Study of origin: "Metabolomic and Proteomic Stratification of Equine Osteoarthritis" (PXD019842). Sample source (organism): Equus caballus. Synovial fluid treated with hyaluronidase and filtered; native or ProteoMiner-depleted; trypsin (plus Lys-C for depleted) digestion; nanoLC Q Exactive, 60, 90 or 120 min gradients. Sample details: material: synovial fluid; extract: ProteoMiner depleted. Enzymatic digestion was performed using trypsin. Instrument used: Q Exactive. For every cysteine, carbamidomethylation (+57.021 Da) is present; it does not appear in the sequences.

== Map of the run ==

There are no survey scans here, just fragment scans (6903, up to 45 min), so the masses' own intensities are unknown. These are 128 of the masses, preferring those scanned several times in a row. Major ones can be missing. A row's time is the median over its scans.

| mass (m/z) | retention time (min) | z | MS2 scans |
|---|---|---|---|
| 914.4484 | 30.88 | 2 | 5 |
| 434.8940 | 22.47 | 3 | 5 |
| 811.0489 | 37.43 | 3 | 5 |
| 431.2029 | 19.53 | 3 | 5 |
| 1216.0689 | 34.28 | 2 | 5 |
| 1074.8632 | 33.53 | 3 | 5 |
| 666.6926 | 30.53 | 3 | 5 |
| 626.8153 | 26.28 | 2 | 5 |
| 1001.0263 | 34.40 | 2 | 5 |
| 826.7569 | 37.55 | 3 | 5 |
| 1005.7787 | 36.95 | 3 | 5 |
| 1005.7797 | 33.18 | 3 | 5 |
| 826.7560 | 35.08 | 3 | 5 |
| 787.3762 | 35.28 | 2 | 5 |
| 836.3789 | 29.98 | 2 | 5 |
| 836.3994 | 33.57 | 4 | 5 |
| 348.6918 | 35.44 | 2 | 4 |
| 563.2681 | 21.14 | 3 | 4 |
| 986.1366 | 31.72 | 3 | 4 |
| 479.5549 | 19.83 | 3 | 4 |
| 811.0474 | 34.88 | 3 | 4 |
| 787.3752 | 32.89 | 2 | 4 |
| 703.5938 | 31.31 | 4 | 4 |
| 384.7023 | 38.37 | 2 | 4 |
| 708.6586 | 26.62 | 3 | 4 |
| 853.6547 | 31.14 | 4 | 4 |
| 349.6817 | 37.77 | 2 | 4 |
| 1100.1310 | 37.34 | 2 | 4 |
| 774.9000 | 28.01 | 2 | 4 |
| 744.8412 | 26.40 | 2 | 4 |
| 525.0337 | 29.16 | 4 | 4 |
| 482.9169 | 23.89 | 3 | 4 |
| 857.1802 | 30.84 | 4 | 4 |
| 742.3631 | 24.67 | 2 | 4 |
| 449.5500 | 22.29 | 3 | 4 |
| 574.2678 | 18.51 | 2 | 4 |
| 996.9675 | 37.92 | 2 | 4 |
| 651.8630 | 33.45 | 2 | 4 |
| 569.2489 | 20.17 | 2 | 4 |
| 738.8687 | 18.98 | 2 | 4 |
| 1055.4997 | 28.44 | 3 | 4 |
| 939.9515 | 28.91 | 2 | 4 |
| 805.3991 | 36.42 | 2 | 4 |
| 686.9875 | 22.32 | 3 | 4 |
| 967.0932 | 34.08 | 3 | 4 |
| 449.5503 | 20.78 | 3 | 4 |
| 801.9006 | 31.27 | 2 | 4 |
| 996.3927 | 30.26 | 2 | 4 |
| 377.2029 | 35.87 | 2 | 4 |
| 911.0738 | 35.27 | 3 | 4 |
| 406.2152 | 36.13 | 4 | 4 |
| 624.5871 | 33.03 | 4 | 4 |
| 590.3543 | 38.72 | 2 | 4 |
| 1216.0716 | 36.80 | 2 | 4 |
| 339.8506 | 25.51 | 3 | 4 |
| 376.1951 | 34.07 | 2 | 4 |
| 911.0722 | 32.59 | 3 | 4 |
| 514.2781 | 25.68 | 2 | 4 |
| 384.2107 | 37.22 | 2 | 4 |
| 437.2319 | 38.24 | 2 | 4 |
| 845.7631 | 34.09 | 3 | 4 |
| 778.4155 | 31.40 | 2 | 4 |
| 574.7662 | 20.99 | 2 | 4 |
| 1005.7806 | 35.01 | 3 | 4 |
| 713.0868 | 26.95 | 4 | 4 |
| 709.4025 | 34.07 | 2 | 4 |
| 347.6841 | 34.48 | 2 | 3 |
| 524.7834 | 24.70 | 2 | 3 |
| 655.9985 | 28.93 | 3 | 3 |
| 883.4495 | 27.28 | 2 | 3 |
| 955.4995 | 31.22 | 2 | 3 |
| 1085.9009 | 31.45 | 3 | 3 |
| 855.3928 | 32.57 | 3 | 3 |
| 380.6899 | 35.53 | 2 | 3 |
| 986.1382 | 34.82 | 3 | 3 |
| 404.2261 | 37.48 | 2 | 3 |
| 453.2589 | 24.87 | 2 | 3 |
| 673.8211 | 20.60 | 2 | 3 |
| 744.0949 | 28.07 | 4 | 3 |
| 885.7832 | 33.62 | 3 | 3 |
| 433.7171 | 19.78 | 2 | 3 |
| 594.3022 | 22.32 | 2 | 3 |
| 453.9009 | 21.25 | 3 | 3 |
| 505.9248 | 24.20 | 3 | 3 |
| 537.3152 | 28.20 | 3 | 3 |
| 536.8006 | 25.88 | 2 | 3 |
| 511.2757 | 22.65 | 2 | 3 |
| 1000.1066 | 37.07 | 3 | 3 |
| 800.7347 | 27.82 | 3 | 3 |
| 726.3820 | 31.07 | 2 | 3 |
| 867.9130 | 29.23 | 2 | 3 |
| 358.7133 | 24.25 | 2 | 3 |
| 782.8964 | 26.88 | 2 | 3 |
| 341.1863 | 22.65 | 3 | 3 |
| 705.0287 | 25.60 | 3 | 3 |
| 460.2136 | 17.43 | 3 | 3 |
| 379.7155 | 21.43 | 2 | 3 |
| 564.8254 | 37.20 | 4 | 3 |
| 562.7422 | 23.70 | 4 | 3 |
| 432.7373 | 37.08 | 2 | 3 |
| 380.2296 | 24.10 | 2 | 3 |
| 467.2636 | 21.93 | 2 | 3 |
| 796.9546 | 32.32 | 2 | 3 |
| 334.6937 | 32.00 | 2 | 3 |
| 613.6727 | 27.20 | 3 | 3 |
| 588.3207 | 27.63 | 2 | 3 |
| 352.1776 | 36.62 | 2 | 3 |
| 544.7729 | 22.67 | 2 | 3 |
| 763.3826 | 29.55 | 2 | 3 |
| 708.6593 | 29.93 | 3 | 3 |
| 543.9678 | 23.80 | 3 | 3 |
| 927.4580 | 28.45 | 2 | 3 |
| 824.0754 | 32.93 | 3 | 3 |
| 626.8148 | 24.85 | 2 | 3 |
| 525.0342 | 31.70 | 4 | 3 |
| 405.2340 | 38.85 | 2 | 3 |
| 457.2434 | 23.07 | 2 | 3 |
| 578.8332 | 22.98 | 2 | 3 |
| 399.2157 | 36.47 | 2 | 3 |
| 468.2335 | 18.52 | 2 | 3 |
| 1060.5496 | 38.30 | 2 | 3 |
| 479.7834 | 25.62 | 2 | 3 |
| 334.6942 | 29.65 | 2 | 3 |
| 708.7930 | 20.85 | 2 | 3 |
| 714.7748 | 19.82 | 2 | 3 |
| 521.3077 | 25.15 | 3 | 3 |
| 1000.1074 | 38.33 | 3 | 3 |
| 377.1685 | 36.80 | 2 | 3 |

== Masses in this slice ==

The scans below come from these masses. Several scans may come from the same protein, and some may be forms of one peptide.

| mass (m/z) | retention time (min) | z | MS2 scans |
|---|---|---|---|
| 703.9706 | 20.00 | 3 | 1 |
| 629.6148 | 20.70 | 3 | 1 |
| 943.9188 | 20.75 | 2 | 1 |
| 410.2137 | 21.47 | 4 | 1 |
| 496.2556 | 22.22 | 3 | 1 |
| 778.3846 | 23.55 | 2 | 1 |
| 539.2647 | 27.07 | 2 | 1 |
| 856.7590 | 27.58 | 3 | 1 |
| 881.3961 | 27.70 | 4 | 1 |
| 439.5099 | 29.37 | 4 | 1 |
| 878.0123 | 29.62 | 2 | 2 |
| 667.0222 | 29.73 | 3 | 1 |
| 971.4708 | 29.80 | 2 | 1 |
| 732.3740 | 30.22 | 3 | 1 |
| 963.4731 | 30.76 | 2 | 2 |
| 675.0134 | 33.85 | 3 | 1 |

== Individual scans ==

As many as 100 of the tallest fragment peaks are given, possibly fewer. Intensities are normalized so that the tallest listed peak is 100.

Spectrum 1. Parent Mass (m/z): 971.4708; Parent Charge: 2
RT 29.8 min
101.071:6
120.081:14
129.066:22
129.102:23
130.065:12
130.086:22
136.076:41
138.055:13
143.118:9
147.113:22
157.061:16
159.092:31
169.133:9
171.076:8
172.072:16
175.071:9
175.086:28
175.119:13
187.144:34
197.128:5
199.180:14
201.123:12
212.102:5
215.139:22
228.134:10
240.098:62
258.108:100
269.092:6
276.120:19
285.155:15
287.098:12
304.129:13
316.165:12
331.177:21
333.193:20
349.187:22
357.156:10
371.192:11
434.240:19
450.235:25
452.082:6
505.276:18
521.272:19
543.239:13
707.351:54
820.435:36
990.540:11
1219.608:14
Ion assignments:
147.113 y1+ +K
333.193 y2+ +W
434.240 y3+ +T
505.276 y4+ +A
707.351 y5+ +W[+15.9949]
820.435 y6+ +I
990.540 y8+ +GI
1219.608 y10+ +DN
175.071 b2+ +SS
276.120 b3+ +T
129.102 y1-H2O+
130.086 y1-NH3+
316.165 y2-NH3+
157.061 b2-H2O+
258.108 b3-H2O+
371.192 b4-H2O+
543.239 b6-NH3+
172.072 int. NG
187.144 int. TL-CO
197.128 int. TL-H2O
215.139 int. TL
228.134 int. LN
285.155 int. LNG
287.098 int. DNG
136.076 Imm-Y
159.092 Imm-W
Sequence: SSTLNGYDNGIIW[+15.9949]ATWK, tentative, 45% / SSTLNGYDNGIIWATW[+15.9949]K, speculative, 25%
The fragments leave the site open.

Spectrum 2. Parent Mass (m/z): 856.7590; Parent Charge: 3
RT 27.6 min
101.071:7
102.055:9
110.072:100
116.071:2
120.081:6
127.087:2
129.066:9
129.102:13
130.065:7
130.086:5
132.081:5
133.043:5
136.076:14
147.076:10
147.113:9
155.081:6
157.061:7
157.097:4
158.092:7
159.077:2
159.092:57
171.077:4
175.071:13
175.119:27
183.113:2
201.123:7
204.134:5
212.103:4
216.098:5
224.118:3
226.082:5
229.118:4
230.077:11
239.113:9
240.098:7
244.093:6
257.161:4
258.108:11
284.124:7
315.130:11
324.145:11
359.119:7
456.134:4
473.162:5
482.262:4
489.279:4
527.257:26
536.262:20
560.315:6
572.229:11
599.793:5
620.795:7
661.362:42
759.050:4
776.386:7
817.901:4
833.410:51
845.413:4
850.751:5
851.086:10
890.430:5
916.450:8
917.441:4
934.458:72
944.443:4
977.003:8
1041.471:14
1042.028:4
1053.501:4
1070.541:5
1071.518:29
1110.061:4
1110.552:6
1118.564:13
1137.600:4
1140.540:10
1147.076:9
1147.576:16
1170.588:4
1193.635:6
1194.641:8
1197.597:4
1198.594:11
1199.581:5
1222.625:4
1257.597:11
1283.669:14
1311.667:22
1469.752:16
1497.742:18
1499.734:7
Ion assignments:
175.119 y1+ +R
489.279 y4+ +SQV
560.315 y5+ +A
661.362 y6+ +T
776.386 y7+ +D
833.410 y8+ +G
934.458 y9+ +T
1071.518 y10+ +H
536.262 y10++
1257.597 y11+ +W
977.003 y17++
1118.564 y20++ +PGE
1147.076 y21++ +G
175.071 b2+ +SS
599.793 b12++
1311.667 b13+ +L
1497.742 b14+ +W
817.901 b15++ +H
158.092 y1-NH3+
257.161 y2-NH3+
916.450 y9-H2O+
1053.501 y10-H2O+
527.257 y10-H2O++
1110.061 y20-NH3++
157.061 b2-H2O+
258.108 b3-H2O+
315.130 b4-H2O+
147.076 a2+
1283.669 a13+
1469.752 a14+
850.751 precursor-H2O+++
851.086 precursor-NH3+++
127.087 int. GP-CO
155.081 int. GP
159.077 int. TG
212.103 int. GPG
216.098 int. SQ
239.113 int. HT
284.124 int. PGE
324.145 int. WH
101.071 Imm-Q
102.055 Imm-E
110.072 Imm-H
159.092 Imm-W
1147.576 y21++ iso1
Sequence: SSTGPGEQLRNALWHTGDTASQVR, firm, 99%

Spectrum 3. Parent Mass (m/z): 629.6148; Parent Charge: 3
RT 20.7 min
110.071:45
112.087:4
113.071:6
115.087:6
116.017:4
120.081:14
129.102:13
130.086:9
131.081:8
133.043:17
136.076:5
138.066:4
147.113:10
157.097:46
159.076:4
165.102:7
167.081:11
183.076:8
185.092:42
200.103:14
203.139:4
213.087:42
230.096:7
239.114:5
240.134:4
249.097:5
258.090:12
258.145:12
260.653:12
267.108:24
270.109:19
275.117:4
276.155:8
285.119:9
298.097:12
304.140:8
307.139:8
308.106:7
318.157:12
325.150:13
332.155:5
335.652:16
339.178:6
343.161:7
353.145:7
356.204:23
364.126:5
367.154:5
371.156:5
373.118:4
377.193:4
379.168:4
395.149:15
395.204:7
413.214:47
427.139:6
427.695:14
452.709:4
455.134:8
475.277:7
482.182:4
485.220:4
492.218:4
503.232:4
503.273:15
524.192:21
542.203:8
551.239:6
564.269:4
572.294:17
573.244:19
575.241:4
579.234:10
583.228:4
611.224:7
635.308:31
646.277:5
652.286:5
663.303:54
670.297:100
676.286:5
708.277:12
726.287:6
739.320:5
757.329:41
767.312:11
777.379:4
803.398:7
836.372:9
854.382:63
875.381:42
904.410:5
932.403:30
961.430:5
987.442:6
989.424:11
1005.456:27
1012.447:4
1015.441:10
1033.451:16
Ion assignments:
147.113 y1+ +K
276.155 y2+ +E
413.214 y3+ +H
573.244 y4+ +C
670.297 y5+ +P
335.652 y5++
757.329 y6+ +S
379.168 y6++
854.382 y7+ +P
427.695 y7++
1012.447 y9+ +GT
200.103 b2+ +AQ
356.204 b3+ +R
503.273 b4+ +F
663.303 b5+ +C
332.155 b5++
875.381 b7+ +PD
932.403 b8+ +G
1033.451 b9+ +T
129.102 y1-H2O+
130.086 y1-NH3+
258.145 y2-H2O+
395.204 y3-H2O+
652.286 y5-H2O+
739.320 y6-H2O+
836.372 y7-H2O+
183.076 b2-NH3+
339.178 b3-NH3+
646.277 b5-NH3+
1015.441 b9-H2O+
475.277 a4+
635.308 a5+
904.410 a8+
1005.456 a9+
131.081 int. GT-CO
157.097 int. PS-CO
159.076 int. GT
167.081 int. PS-H2O
185.092 int. PS
213.087 int. PD
230.096 int. CP-CO
239.114 int. HE-CO
249.097 int. HE-H2O
258.090 int. CP
267.108 int. HE
270.109 int. PDG
298.097 int. CH
308.106 int. FC
343.161 int. GTPS
371.156 int. PDGT
373.118 int. CPD
395.149 int. PCH
427.139 int. CHE
482.182 int. SPCH
524.192 int. PCHE
579.234 int. PSPCH
708.277 int. PSPCHE
110.071 Imm-H
112.087 Imm-R-NH3
120.081 Imm-F
133.043 Imm-C(cam)
Sequence: AQRFCPDGTPSPCHEK, firm, 99%

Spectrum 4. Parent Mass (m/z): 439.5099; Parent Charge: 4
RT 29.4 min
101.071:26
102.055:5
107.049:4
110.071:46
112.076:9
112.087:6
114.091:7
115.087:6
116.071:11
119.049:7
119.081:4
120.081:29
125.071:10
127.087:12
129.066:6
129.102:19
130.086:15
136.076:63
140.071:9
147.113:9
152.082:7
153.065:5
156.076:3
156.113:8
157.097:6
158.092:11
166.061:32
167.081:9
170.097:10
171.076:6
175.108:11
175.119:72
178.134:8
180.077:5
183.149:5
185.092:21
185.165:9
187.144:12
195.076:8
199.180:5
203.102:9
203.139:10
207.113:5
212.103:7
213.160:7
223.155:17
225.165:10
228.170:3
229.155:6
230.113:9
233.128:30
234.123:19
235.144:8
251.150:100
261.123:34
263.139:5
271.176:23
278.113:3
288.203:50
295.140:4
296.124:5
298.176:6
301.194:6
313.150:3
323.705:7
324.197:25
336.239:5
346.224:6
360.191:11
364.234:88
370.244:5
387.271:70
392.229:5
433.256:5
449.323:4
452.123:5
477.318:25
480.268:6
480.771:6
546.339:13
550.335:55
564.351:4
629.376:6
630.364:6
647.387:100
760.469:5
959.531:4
Ion assignments:
175.119 y1+ +R
288.203 y2+ +L
387.271 y3+ +V
550.335 y4+ +Y
647.387 y5+ +P
324.197 y5++
760.469 y6+ +I
251.150 b2+ +IH
364.234 b3+ +L
477.318 b4+ +I
564.351 b5+ +S
158.092 y1-NH3+
271.176 y2-NH3+
370.244 y3-NH3+
630.364 y5-NH3+
346.224 b3-H2O+
546.339 b5-H2O+
223.155 a2+
336.239 a3+
449.323 a4+
175.108 int. TT-CO
185.092 int. TT-H2O
185.165 int. VL-CO
203.102 int. TT
212.103 int. TQ-H2O
213.160 int. VL
230.113 int. TQ
233.128 int. PY-CO
235.144 int. YV-CO
261.123 int. PY
263.139 int. YV
360.191 int. PYV
101.071 Imm-Q
110.071 Imm-H
112.087 Imm-R-NH3
136.076 Imm-Y
Sequence: IHLISTQTTIPYVLR, firm, 99%

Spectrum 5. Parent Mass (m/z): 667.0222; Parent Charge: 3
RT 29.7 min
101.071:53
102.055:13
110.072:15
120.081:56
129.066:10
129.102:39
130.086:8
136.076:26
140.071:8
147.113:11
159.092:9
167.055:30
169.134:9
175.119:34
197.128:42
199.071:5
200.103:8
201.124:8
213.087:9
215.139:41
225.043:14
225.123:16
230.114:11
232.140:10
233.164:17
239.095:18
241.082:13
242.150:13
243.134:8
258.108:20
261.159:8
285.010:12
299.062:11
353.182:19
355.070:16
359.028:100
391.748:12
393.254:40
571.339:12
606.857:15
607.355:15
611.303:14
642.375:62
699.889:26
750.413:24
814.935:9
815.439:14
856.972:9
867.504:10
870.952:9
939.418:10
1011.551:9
Ion assignments:
175.119 y1+ +R
393.254 y6++
571.339 y9++ +LQD
606.857 y10++ +A
642.375 y11++ +A
699.889 y12++ +N[+0.9840]
750.413 y13++ +T
814.935 y14++ +E
243.134 b2+ +EL
1011.551 y8-NH3+
225.123 b2-H2O+
353.182 b3-H2O+
102.055 a1+
215.139 a2+
258.108 int. N[+0.9840]AA
101.071 Imm-Q
607.355 y10++ iso1
815.439 y14++ iso1
Sequence: ELQETN[+0.9840]AALQDVRELLR, firm, 99%

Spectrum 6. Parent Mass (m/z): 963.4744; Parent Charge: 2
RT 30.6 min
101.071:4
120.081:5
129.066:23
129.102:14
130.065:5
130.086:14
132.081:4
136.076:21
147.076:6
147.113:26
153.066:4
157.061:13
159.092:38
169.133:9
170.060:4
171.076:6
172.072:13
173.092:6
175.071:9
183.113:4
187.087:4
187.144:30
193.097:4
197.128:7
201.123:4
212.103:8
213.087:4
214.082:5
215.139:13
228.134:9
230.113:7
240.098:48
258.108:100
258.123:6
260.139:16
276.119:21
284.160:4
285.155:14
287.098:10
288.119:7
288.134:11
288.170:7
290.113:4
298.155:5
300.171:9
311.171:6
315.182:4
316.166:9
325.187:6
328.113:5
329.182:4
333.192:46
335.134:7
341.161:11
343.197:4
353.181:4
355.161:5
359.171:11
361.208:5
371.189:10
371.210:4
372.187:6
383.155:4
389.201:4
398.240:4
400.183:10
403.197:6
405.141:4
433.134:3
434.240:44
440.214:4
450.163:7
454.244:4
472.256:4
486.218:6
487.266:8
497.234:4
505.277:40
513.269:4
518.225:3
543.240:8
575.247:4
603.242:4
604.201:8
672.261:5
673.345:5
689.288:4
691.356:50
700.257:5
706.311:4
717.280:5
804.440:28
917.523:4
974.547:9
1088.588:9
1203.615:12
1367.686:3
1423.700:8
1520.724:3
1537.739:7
Ion assignments:
147.113 y1+ +K
333.192 y2+ +W
434.240 y3+ +T
505.277 y4+ +A
691.356 y5+ +W
804.440 y6+ +I
917.523 y7+ +I
974.547 y8+ +G
1088.588 y9+ +N
1203.615 y10+ +D
1423.700 y12+ +GY
1537.739 y13+ +N
175.071 b2+ +SS
276.119 b3+ +T
389.201 b4+ +L
129.102 y1-H2O+
130.086 y1-NH3+
315.182 y2-H2O+
316.166 y2-NH3+
487.266 y4-H2O+
673.345 y5-H2O+
1520.724 y13-NH3+
157.061 b2-H2O+
258.108 b3-H2O+
371.189 b4-H2O+
486.218 b5-NH3+
543.240 b6-NH3+
147.076 a2+
361.208 a4+
172.072 int. NG
173.092 int. AT
187.144 int. TL-CO
197.128 int. TL-H2O
215.139 int. TL
228.134 int. LN
258.123 int. WA
260.139 int. TW-CO
285.155 int. LNG
287.098 int. DNG
288.134 int. TW
300.171 int. IW
311.171 int. TLN-H2O
329.182 int. TLN
335.134 int. NGY
341.161 int. WAT-H2O
359.171 int. WAT
371.210 int. IWA
398.240 int. NGII
400.183 int. DNGI
450.163 int. NGYD
472.256 int. IWAT
136.076 Imm-Y
159.092 Imm-W
Sequence: SSTLNGYDNGIIWATWK, firm, 99%

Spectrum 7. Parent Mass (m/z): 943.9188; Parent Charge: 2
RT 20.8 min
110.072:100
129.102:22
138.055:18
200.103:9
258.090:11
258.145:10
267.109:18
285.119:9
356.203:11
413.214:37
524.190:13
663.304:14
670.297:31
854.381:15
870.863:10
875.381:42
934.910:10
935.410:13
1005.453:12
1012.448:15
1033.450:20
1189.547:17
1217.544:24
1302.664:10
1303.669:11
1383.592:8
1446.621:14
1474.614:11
Same neutral mass as scan 3, in a different charge state and at about the same time. Recurring here: scan 3's b3+, b5+, b7+, b9+, y3+, y5+, y7+ and y9+.
Ion assignments:
413.214 y3+ +HEK
670.297 y5+ +PC
854.381 y7+ +PS
1012.448 y9+ +GT
200.103 b2+ +AQ
356.203 b3+ +R
663.304 b5+ +FC
875.381 b7+ +PD
1033.450 b9+ +GT
1217.544 b11+ +PS
1474.614 b13+ +PC
870.863 b15++ +HE
129.102 y1-H2O+
258.145 y2-H2O+
1005.453 a9+
1189.547 a11+
1446.621 a13+
934.910 precursor-H2O++
935.410 precursor-NH3++
258.090 int. CP
267.109 int. HE
524.190 int. PCHE
110.072 Imm-H
Sequence: AQRFCPDGTPSPCHEK, firm, 99%

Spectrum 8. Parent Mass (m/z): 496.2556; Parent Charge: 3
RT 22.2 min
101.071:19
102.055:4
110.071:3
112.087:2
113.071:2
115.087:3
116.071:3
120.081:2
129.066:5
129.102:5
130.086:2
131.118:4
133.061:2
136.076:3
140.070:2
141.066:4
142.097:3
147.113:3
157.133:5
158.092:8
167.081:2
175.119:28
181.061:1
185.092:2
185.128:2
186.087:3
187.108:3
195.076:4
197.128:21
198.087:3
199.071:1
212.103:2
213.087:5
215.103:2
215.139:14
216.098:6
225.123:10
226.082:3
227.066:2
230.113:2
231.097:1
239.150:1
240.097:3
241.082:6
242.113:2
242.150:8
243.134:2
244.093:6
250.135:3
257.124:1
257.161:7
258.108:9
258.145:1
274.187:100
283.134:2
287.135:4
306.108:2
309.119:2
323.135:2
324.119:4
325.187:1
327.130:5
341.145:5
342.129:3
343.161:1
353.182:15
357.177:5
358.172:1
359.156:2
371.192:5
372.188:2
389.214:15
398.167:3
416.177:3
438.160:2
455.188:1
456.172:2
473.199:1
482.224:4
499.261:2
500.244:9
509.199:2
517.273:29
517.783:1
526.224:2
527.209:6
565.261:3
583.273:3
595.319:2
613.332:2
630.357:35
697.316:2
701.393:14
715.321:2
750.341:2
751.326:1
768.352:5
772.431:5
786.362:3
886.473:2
Ion assignments:
175.119 y1+ +R
274.187 y2+ +V
389.214 y3+ +D
517.273 y4+ +Q
630.357 y5+ +L
701.393 y6+ +A
772.431 y7+ +A
886.473 y8+ +N
243.134 b2+ +EL
371.192 b3+ +Q
715.321 b6+ +ETN
786.362 b7+ +A
158.092 y1-NH3+
257.161 y2-NH3+
372.188 y3-NH3+
499.261 y4-H2O+
250.135 y4-H2O++
613.332 y5-NH3+
225.123 b2-H2O+
353.182 b3-H2O+
482.224 b4-H2O+
583.273 b5-H2O+
697.316 b6-H2O+
768.352 b7-H2O+
102.055 a1+
215.139 a2+
157.133 int. AL-CO
185.128 int. AL
186.087 int. NA
187.108 int. DV-CO
198.087 int. TN-H2O
213.087 int. ET-H2O
215.103 int. DV
216.098 int. TN
230.113 int. QE-CO
231.097 int. ET
240.097 int. QE-H2O
242.150 int. LQ
244.093 int. QD
257.124 int. NAA
258.108 int. QE
287.135 int. TNA
341.145 int. QET-H2O
343.161 int. QDV
357.177 int. LQD
358.172 int. TNAA
359.156 int. QET
416.177 int. ETNA
473.199 int. QETN
101.071 Imm-Q
112.087 Imm-R-NH3
Sequence: ELQETNAALQDVR, firm, 99%

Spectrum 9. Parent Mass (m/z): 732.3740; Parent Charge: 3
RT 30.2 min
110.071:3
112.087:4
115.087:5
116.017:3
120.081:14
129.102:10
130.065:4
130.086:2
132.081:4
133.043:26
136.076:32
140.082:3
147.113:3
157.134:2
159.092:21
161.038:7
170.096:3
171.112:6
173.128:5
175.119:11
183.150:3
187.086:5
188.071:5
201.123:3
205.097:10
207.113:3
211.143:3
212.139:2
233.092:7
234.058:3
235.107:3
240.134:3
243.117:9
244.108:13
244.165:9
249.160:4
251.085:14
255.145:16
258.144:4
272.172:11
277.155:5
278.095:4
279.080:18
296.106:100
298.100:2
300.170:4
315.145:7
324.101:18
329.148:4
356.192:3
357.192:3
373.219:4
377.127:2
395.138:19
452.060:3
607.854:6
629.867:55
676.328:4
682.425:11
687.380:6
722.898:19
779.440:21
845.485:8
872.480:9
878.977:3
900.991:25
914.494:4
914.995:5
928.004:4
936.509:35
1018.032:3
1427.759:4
Ion assignments:
175.119 y1+ +R
272.172 y2+ +P
373.219 y3+ +T
682.425 y6+ +PIV
845.485 y7+ +Y
629.867 y11++
687.380 y12++ +D
722.898 y13++ +A
779.440 y14++ +L
872.480 y15++ +W
900.991 y16++ +G
936.509 y17++ +A
1018.032 y18++ +Y
324.101 b2+ +CY
395.138 b3+ +A
255.145 y2-NH3+
356.192 y3-NH3+
1427.759 y13-NH3+
928.004 y17-NH3++
377.127 b3-H2O+
133.043 a1+
296.106 a2+
173.128 int. SL-CO
183.150 int. PI-CO
201.123 int. SL
207.113 int. YA-CO
211.143 int. PI
235.107 int. YA
240.134 int. GSL-H2O
244.108 int. GW
258.144 int. GSL
300.170 int. WL
315.145 int. AGW
357.192 int. GWL
112.087 Imm-R-NH3
136.076 Imm-Y
159.092 Imm-W
Sequence: CYAGWLADGSLRYPIVTPR, firm, 99%

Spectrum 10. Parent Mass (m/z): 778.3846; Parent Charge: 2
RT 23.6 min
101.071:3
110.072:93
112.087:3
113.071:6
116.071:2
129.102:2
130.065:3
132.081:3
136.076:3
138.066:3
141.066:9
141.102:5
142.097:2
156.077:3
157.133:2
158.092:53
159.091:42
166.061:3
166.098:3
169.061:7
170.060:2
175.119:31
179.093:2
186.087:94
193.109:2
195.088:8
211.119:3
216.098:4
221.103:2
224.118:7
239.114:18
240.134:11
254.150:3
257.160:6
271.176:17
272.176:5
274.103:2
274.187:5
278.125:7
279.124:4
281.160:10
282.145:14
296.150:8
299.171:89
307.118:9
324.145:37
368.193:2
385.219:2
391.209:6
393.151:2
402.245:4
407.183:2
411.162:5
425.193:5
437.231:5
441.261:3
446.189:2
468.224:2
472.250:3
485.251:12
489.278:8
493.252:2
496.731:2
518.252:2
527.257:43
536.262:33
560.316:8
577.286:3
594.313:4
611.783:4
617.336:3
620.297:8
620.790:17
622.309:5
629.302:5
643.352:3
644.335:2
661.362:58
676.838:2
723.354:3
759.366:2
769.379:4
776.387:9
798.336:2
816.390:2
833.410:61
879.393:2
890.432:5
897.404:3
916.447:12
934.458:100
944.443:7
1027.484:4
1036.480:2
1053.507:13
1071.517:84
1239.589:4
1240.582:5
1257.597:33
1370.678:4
Relative to scan 2, this peptide measures about 1012.50 Da lighter. Shared peaks include that scan's y5+, y6+, y7+, y8+, y9+, y10+, y10++ and y11+. Moved by the same mass: scan 2's b13+ to 299.171 (b3+ here), b14+ to 485.251 (b4+ here).
Ion assignments:
175.119 y1+ +R
274.187 y2+ +V
402.245 y3+ +Q
489.278 y4+ +S
560.316 y5+ +A
661.362 y6+ +T
776.387 y7+ +D
833.410 y8+ +G
934.458 y9+ +T
1071.517 y10+ +H
536.262 y10++
1257.597 y11+ +W
629.302 y11++
1370.678 y12+ +L
186.087 b2+ +NA
299.171 b3+ +L
485.251 b4+ +W
622.309 b5+ +H
723.354 b6+ +T
257.160 y2-NH3+
385.219 y3-NH3+
472.250 y4-NH3+
643.352 y6-H2O+
644.335 y6-NH3+
759.366 y7-NH3+
816.390 y8-NH3+
916.447 y9-H2O+
1053.507 y10-H2O+
527.257 y10-H2O++
1239.589 y11-H2O+
620.297 y11-H2O++
620.790 y11-NH3++
676.838 y12-H2O++
169.061 b2-NH3+
281.160 b3-H2O+
282.145 b3-NH3+
468.224 b4-NH3+
158.092 a2+
271.176 a3+
594.313 a5+
769.379 precursor-H2O++
211.119 int. HT-CO
216.098 int. SQ
221.103 int. HT-H2O
239.114 int. HT
274.103 int. TGD
296.150 int. WH-CO
324.145 int. WH
407.183 int. WHT-H2O
411.162 int. HTGD
425.193 int. WHT
437.231 int. LWH
101.071 Imm-Q
110.072 Imm-H
112.087 Imm-R-NH3
159.091 Imm-W
1240.582 y11-H2O+ iso1
Sequence: NALWHTGDTASQVR, firm, 99%

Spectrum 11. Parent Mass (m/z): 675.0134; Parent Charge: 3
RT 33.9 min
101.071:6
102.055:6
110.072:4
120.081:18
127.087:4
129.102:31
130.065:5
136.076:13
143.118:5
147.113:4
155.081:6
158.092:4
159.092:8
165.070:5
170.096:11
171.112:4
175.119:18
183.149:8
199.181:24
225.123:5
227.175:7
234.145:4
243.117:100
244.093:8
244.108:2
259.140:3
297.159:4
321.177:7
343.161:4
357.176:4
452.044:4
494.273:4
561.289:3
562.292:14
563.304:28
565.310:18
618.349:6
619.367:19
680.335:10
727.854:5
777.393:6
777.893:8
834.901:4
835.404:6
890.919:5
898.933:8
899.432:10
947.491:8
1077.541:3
Ion assignments:
175.119 y1+ +R
494.273 y4+ +AFT
565.310 y5+ +A
680.335 y6+ +D
947.491 y9+ +GPI
727.854 y13++
777.393 y14++ +V
834.901 y15++ +D
898.933 y16++ +Q
227.175 b2+ +LI
158.092 y1-NH3+
259.140 y2-NH3+
199.181 a2+
343.161 int. QDV
357.176 int. IQD
101.071 Imm-Q
120.081 Imm-F
159.092 Imm-W
777.893 y14++ iso1
835.404 y15++ iso1
899.432 y16++ iso1
Sequence: LIQDVWGIEGPIDAAFTR with a sodium ion in place of a proton (+21.982 Da); the site is not settled, good, 90%

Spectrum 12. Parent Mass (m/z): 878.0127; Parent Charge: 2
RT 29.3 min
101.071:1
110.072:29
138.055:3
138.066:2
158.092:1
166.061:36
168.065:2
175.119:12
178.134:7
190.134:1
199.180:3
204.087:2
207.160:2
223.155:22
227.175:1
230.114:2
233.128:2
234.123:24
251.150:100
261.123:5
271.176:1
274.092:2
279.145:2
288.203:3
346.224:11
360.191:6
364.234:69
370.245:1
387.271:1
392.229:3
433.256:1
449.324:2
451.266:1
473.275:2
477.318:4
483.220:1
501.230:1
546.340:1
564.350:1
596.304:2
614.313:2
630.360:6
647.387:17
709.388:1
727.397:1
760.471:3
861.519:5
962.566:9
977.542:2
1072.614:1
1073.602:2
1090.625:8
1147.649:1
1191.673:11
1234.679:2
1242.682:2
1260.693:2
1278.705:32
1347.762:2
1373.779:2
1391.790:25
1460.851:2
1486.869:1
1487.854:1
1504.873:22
The same neutral mass as scan 4, in a different charge state and at about the same time. Shared peaks include that scan's b3+, b4+, b5+, y1+, y2+, y3+, y5+ and y6+.
Ion assignments:
175.119 y1+ +R
288.203 y2+ +L
387.271 y3+ +V
647.387 y5+ +PY
760.471 y6+ +I
861.519 y7+ +T
962.566 y8+ +T
1090.625 y9+ +Q
1191.673 y10+ +T
1278.705 y11+ +S
1391.790 y12+ +I
1504.873 y13+ +L
251.150 b2+ +IH
364.234 b3+ +L
477.318 b4+ +I
564.350 b5+ +S
158.092 y1-NH3+
271.176 y2-NH3+
370.245 y3-NH3+
630.360 y5-NH3+
473.275 y8-NH3++
1072.614 y9-H2O+
1073.602 y9-NH3+
1260.693 y11-H2O+
1373.779 y12-H2O+
1486.869 y13-H2O+
1487.854 y13-NH3+
346.224 b3-H2O+
546.340 b5-H2O+
977.542 b9-H2O+
223.155 a2+
449.324 a4+
199.180 int. LI-CO
227.175 int. LI
230.114 int. TQ
233.128 int. PY-CO
261.123 int. PY
360.191 int. PYV
451.266 int. HLIS
101.071 Imm-Q
110.072 Imm-H
Sequence: IHLISTQTTIPYVLR, firm, 99%

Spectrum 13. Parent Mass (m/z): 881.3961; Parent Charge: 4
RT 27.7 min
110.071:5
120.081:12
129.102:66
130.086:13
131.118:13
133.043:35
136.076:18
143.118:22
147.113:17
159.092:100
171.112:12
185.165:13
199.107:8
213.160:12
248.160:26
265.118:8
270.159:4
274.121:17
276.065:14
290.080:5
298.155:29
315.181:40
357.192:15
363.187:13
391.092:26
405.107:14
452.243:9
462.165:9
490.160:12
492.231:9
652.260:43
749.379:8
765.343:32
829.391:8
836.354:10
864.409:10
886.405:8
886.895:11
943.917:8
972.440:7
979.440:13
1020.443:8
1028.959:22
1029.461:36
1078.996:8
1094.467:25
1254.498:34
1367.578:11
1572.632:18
Ion assignments:
147.113 y1+ +K
248.160 y2+ +T
363.187 y3+ +D
492.231 y4+ +E
652.260 y5+ +C
765.343 y6+ +I
864.409 y7+ +V
979.440 y8+ +D
1094.467 y9+ +D
1254.498 y10+ +C
1367.578 y11+ +L
171.112 b2+ +AV
357.192 b3+ +W
886.405 b14++
1028.959 b17++ +NGN
129.102 y1-H2O+
130.086 y1-NH3+
1020.443 b17-NH3++
143.118 a2+
185.165 int. VL-CO
213.160 int. VL
274.121 int. CI
276.065 int. CD
290.080 int. CE
315.181 int. WK
391.092 int. CDD
405.107 int. CED
490.160 int. CDDV
133.043 Imm-C(cam)
159.092 Imm-W
1029.461 b17++ iso1
Sequence: AVWKPEPCRVCICDNGNVLCDDVICEDTK, firm, 99%

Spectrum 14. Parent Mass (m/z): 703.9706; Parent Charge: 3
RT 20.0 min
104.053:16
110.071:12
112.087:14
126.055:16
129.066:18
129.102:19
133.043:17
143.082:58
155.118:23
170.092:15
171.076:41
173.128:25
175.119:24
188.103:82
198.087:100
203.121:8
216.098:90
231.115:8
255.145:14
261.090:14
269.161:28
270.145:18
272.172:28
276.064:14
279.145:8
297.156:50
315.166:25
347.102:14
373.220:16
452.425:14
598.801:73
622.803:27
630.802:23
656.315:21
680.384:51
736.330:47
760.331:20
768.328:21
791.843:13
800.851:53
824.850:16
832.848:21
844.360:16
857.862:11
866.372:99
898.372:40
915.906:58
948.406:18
Ion assignments:
175.119 y1+ +R
272.172 y2+ +P
373.220 y3+ +T
630.802 y11++
768.328 y13++ +CD
832.848 y14++ +E
898.372 y15++ +M
216.098 b2+ +NT
315.166 b3+ +V
255.145 y2-NH3+
680.384 y6-NH3+
598.801 y11-CH4SO++
736.330 y13-CH4SO++
800.851 y14-CH4SO++
866.372 y15-CH4SO++
198.087 b2-H2O+
297.156 b3-H2O+
188.103 a2+
203.121 int. VM-CO
231.115 int. VM
261.090 int. ME
276.064 int. CD
347.102 int. CDA
104.053 Imm-M
112.087 Imm-R-NH3
133.043 Imm-C(cam)
Sequence: NTVMECDACGM[+15.9949]QPARTPR, tentative, 60% / NTVM[+15.9949]ECDACGMQPARTPR, speculative, 30%
The fragments leave the site open.

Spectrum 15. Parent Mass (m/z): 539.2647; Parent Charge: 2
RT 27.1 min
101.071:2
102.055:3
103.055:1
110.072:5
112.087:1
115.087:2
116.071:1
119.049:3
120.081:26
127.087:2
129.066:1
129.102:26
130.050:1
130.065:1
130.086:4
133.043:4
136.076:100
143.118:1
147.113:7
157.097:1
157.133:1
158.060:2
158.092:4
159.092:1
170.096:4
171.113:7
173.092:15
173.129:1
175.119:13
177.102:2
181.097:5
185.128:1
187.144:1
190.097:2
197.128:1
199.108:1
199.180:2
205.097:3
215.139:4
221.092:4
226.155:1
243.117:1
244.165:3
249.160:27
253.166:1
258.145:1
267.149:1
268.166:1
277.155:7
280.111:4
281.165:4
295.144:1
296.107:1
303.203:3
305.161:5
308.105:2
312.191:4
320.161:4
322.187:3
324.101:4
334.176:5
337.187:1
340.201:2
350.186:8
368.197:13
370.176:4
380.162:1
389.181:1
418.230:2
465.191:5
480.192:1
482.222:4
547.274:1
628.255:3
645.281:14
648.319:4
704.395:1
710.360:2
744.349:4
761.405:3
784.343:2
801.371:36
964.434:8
Ion assignments:
175.119 y1+ +R
322.187 y2+ +F
482.222 y3+ +C
645.281 y4+ +Y
744.349 y5+ +V
801.371 y6+ +G
964.434 y7+ +Y
277.155 b2+ +LY
334.176 b3+ +G
158.092 y1-NH3+
305.161 y2-NH3+
465.191 y3-NH3+
628.255 y4-NH3+
784.343 y6-NH3+
249.160 a2+
129.102 int. GV-CO
157.097 int. GV
221.092 int. YG
280.111 int. CF-CO
296.107 int. YC-CO
308.105 int. CF
320.161 int. YGV
324.101 int. YC
480.192 int. GVYC
112.087 Imm-R-NH3
120.081 Imm-F
133.043 Imm-C(cam)
136.076 Imm-Y
Sequence: LYGVYCFR, firm, 99%
Likely co-fragmented peptide: FGLLTEDGVK, 2+, precursor 539.79. Ions: y1+ 147.113, b2+ 205.097, y3+ 303.203, y4+ 418.230, y5+ 547.274, y6+ 648.319, y7+ 761.405

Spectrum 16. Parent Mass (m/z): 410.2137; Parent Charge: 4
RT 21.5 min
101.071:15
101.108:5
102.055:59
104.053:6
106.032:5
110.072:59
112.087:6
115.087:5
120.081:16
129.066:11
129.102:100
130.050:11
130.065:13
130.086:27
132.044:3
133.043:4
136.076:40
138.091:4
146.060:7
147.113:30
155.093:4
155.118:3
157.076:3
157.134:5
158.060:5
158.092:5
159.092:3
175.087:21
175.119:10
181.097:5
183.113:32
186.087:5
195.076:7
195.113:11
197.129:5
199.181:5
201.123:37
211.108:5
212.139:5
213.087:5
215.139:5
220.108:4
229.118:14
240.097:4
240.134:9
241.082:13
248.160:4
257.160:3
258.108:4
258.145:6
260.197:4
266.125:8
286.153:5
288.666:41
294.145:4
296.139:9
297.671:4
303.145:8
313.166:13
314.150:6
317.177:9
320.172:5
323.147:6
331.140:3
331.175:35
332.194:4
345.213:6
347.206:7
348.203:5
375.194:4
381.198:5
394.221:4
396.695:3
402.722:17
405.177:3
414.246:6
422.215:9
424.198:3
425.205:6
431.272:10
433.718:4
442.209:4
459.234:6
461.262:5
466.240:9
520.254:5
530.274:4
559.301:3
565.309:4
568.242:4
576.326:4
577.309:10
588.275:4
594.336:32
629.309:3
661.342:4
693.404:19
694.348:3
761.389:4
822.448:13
Ion assignments:
147.113 y1+ +K
138.091 y2++ +Q
431.272 y3+ +R
594.336 y4+ +Y
297.671 y4++
693.404 y5+ +V
347.206 y5++
822.448 y6+ +E
461.262 y7++ +V
331.175 b2+ +KW[+15.9949]
459.234 b3+ +Q
588.275 b4+ +E
129.102 y1-H2O+
130.086 y1-NH3+
257.160 y2-H2O+
258.145 y2-NH3+
414.246 y3-NH3+
576.326 y4-H2O+
577.309 y4-NH3+
402.722 y6-H2O++
313.166 b2-H2O+
314.150 b2-NH3+
442.209 b3-NH3+
101.108 a1+
101.071 Imm-Q
102.055 Imm-E
112.087 Imm-R-NH3
136.076 Imm-Y
159.092 Imm-W
Sequence: KW[+15.9949]QEEVEVYRQK, fair, 75%

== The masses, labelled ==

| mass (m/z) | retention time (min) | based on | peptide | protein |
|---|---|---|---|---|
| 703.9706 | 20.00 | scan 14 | NTVMECDACGM[+15.9949]QPARTPR (site uncertain) | COMP |
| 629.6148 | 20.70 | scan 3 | AQRFCPDGTPSPCHEK | COMP |
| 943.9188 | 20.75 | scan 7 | AQRFCPDGTPSPCHEK | COMP |
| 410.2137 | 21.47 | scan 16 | KW[+15.9949]QEEVEVYRQK (uncertain) | APOA1, if the peptide is right |
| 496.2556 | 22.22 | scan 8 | ELQETNAALQDVR | COMP |
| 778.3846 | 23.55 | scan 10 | NALWHTGDTASQVR | COMP |
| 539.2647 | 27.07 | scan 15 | LYGVYCFR | HAPLN1 |
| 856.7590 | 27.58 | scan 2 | SSTGPGEQLRNALWHTGDTASQVR | COMP |
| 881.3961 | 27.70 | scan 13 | AVWKPEPCRVCICDNGNVLCDDVICEDTK | COL1A1 |
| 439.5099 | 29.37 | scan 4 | IHLISTQTTIPYVLR | FGG |
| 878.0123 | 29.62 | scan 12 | IHLISTQTTIPYVLR | FGG |
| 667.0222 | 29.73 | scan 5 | ELQETN[+0.9840]AALQDVRELLR | COMP |
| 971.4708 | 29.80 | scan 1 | SSTLNGYDNGIIW[+15.9949]ATWK (only a guess) | FGG, if the peptide is right |
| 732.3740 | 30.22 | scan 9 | CYAGWLADGSLRYPIVTPR | ACAN |
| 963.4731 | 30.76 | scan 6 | SSTLNGYDNGIIWATWK | FGG |
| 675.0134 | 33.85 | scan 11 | LIQDVWGIEGPIDAAFTR with a sodium ion in place of a proton (+21.982 Da); the site is not settled | VTN |

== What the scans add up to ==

- Scans 2, 3, 5, 7, 8, 10 and 14: 6 peptides of Cartilage oligomeric matrix protein (COMP, F6U3D3). These scans cover residues 42-58, 69-86, 229-244 and 646-669 of its 761 residues.
- Scans 4, 6 and 12: 2 peptides of Fibrinogen gamma chain (FGG, F6W2Y1). These scans cover residues 266-280 and 390-406 of its 444 residues. Scan 1 may belong here too.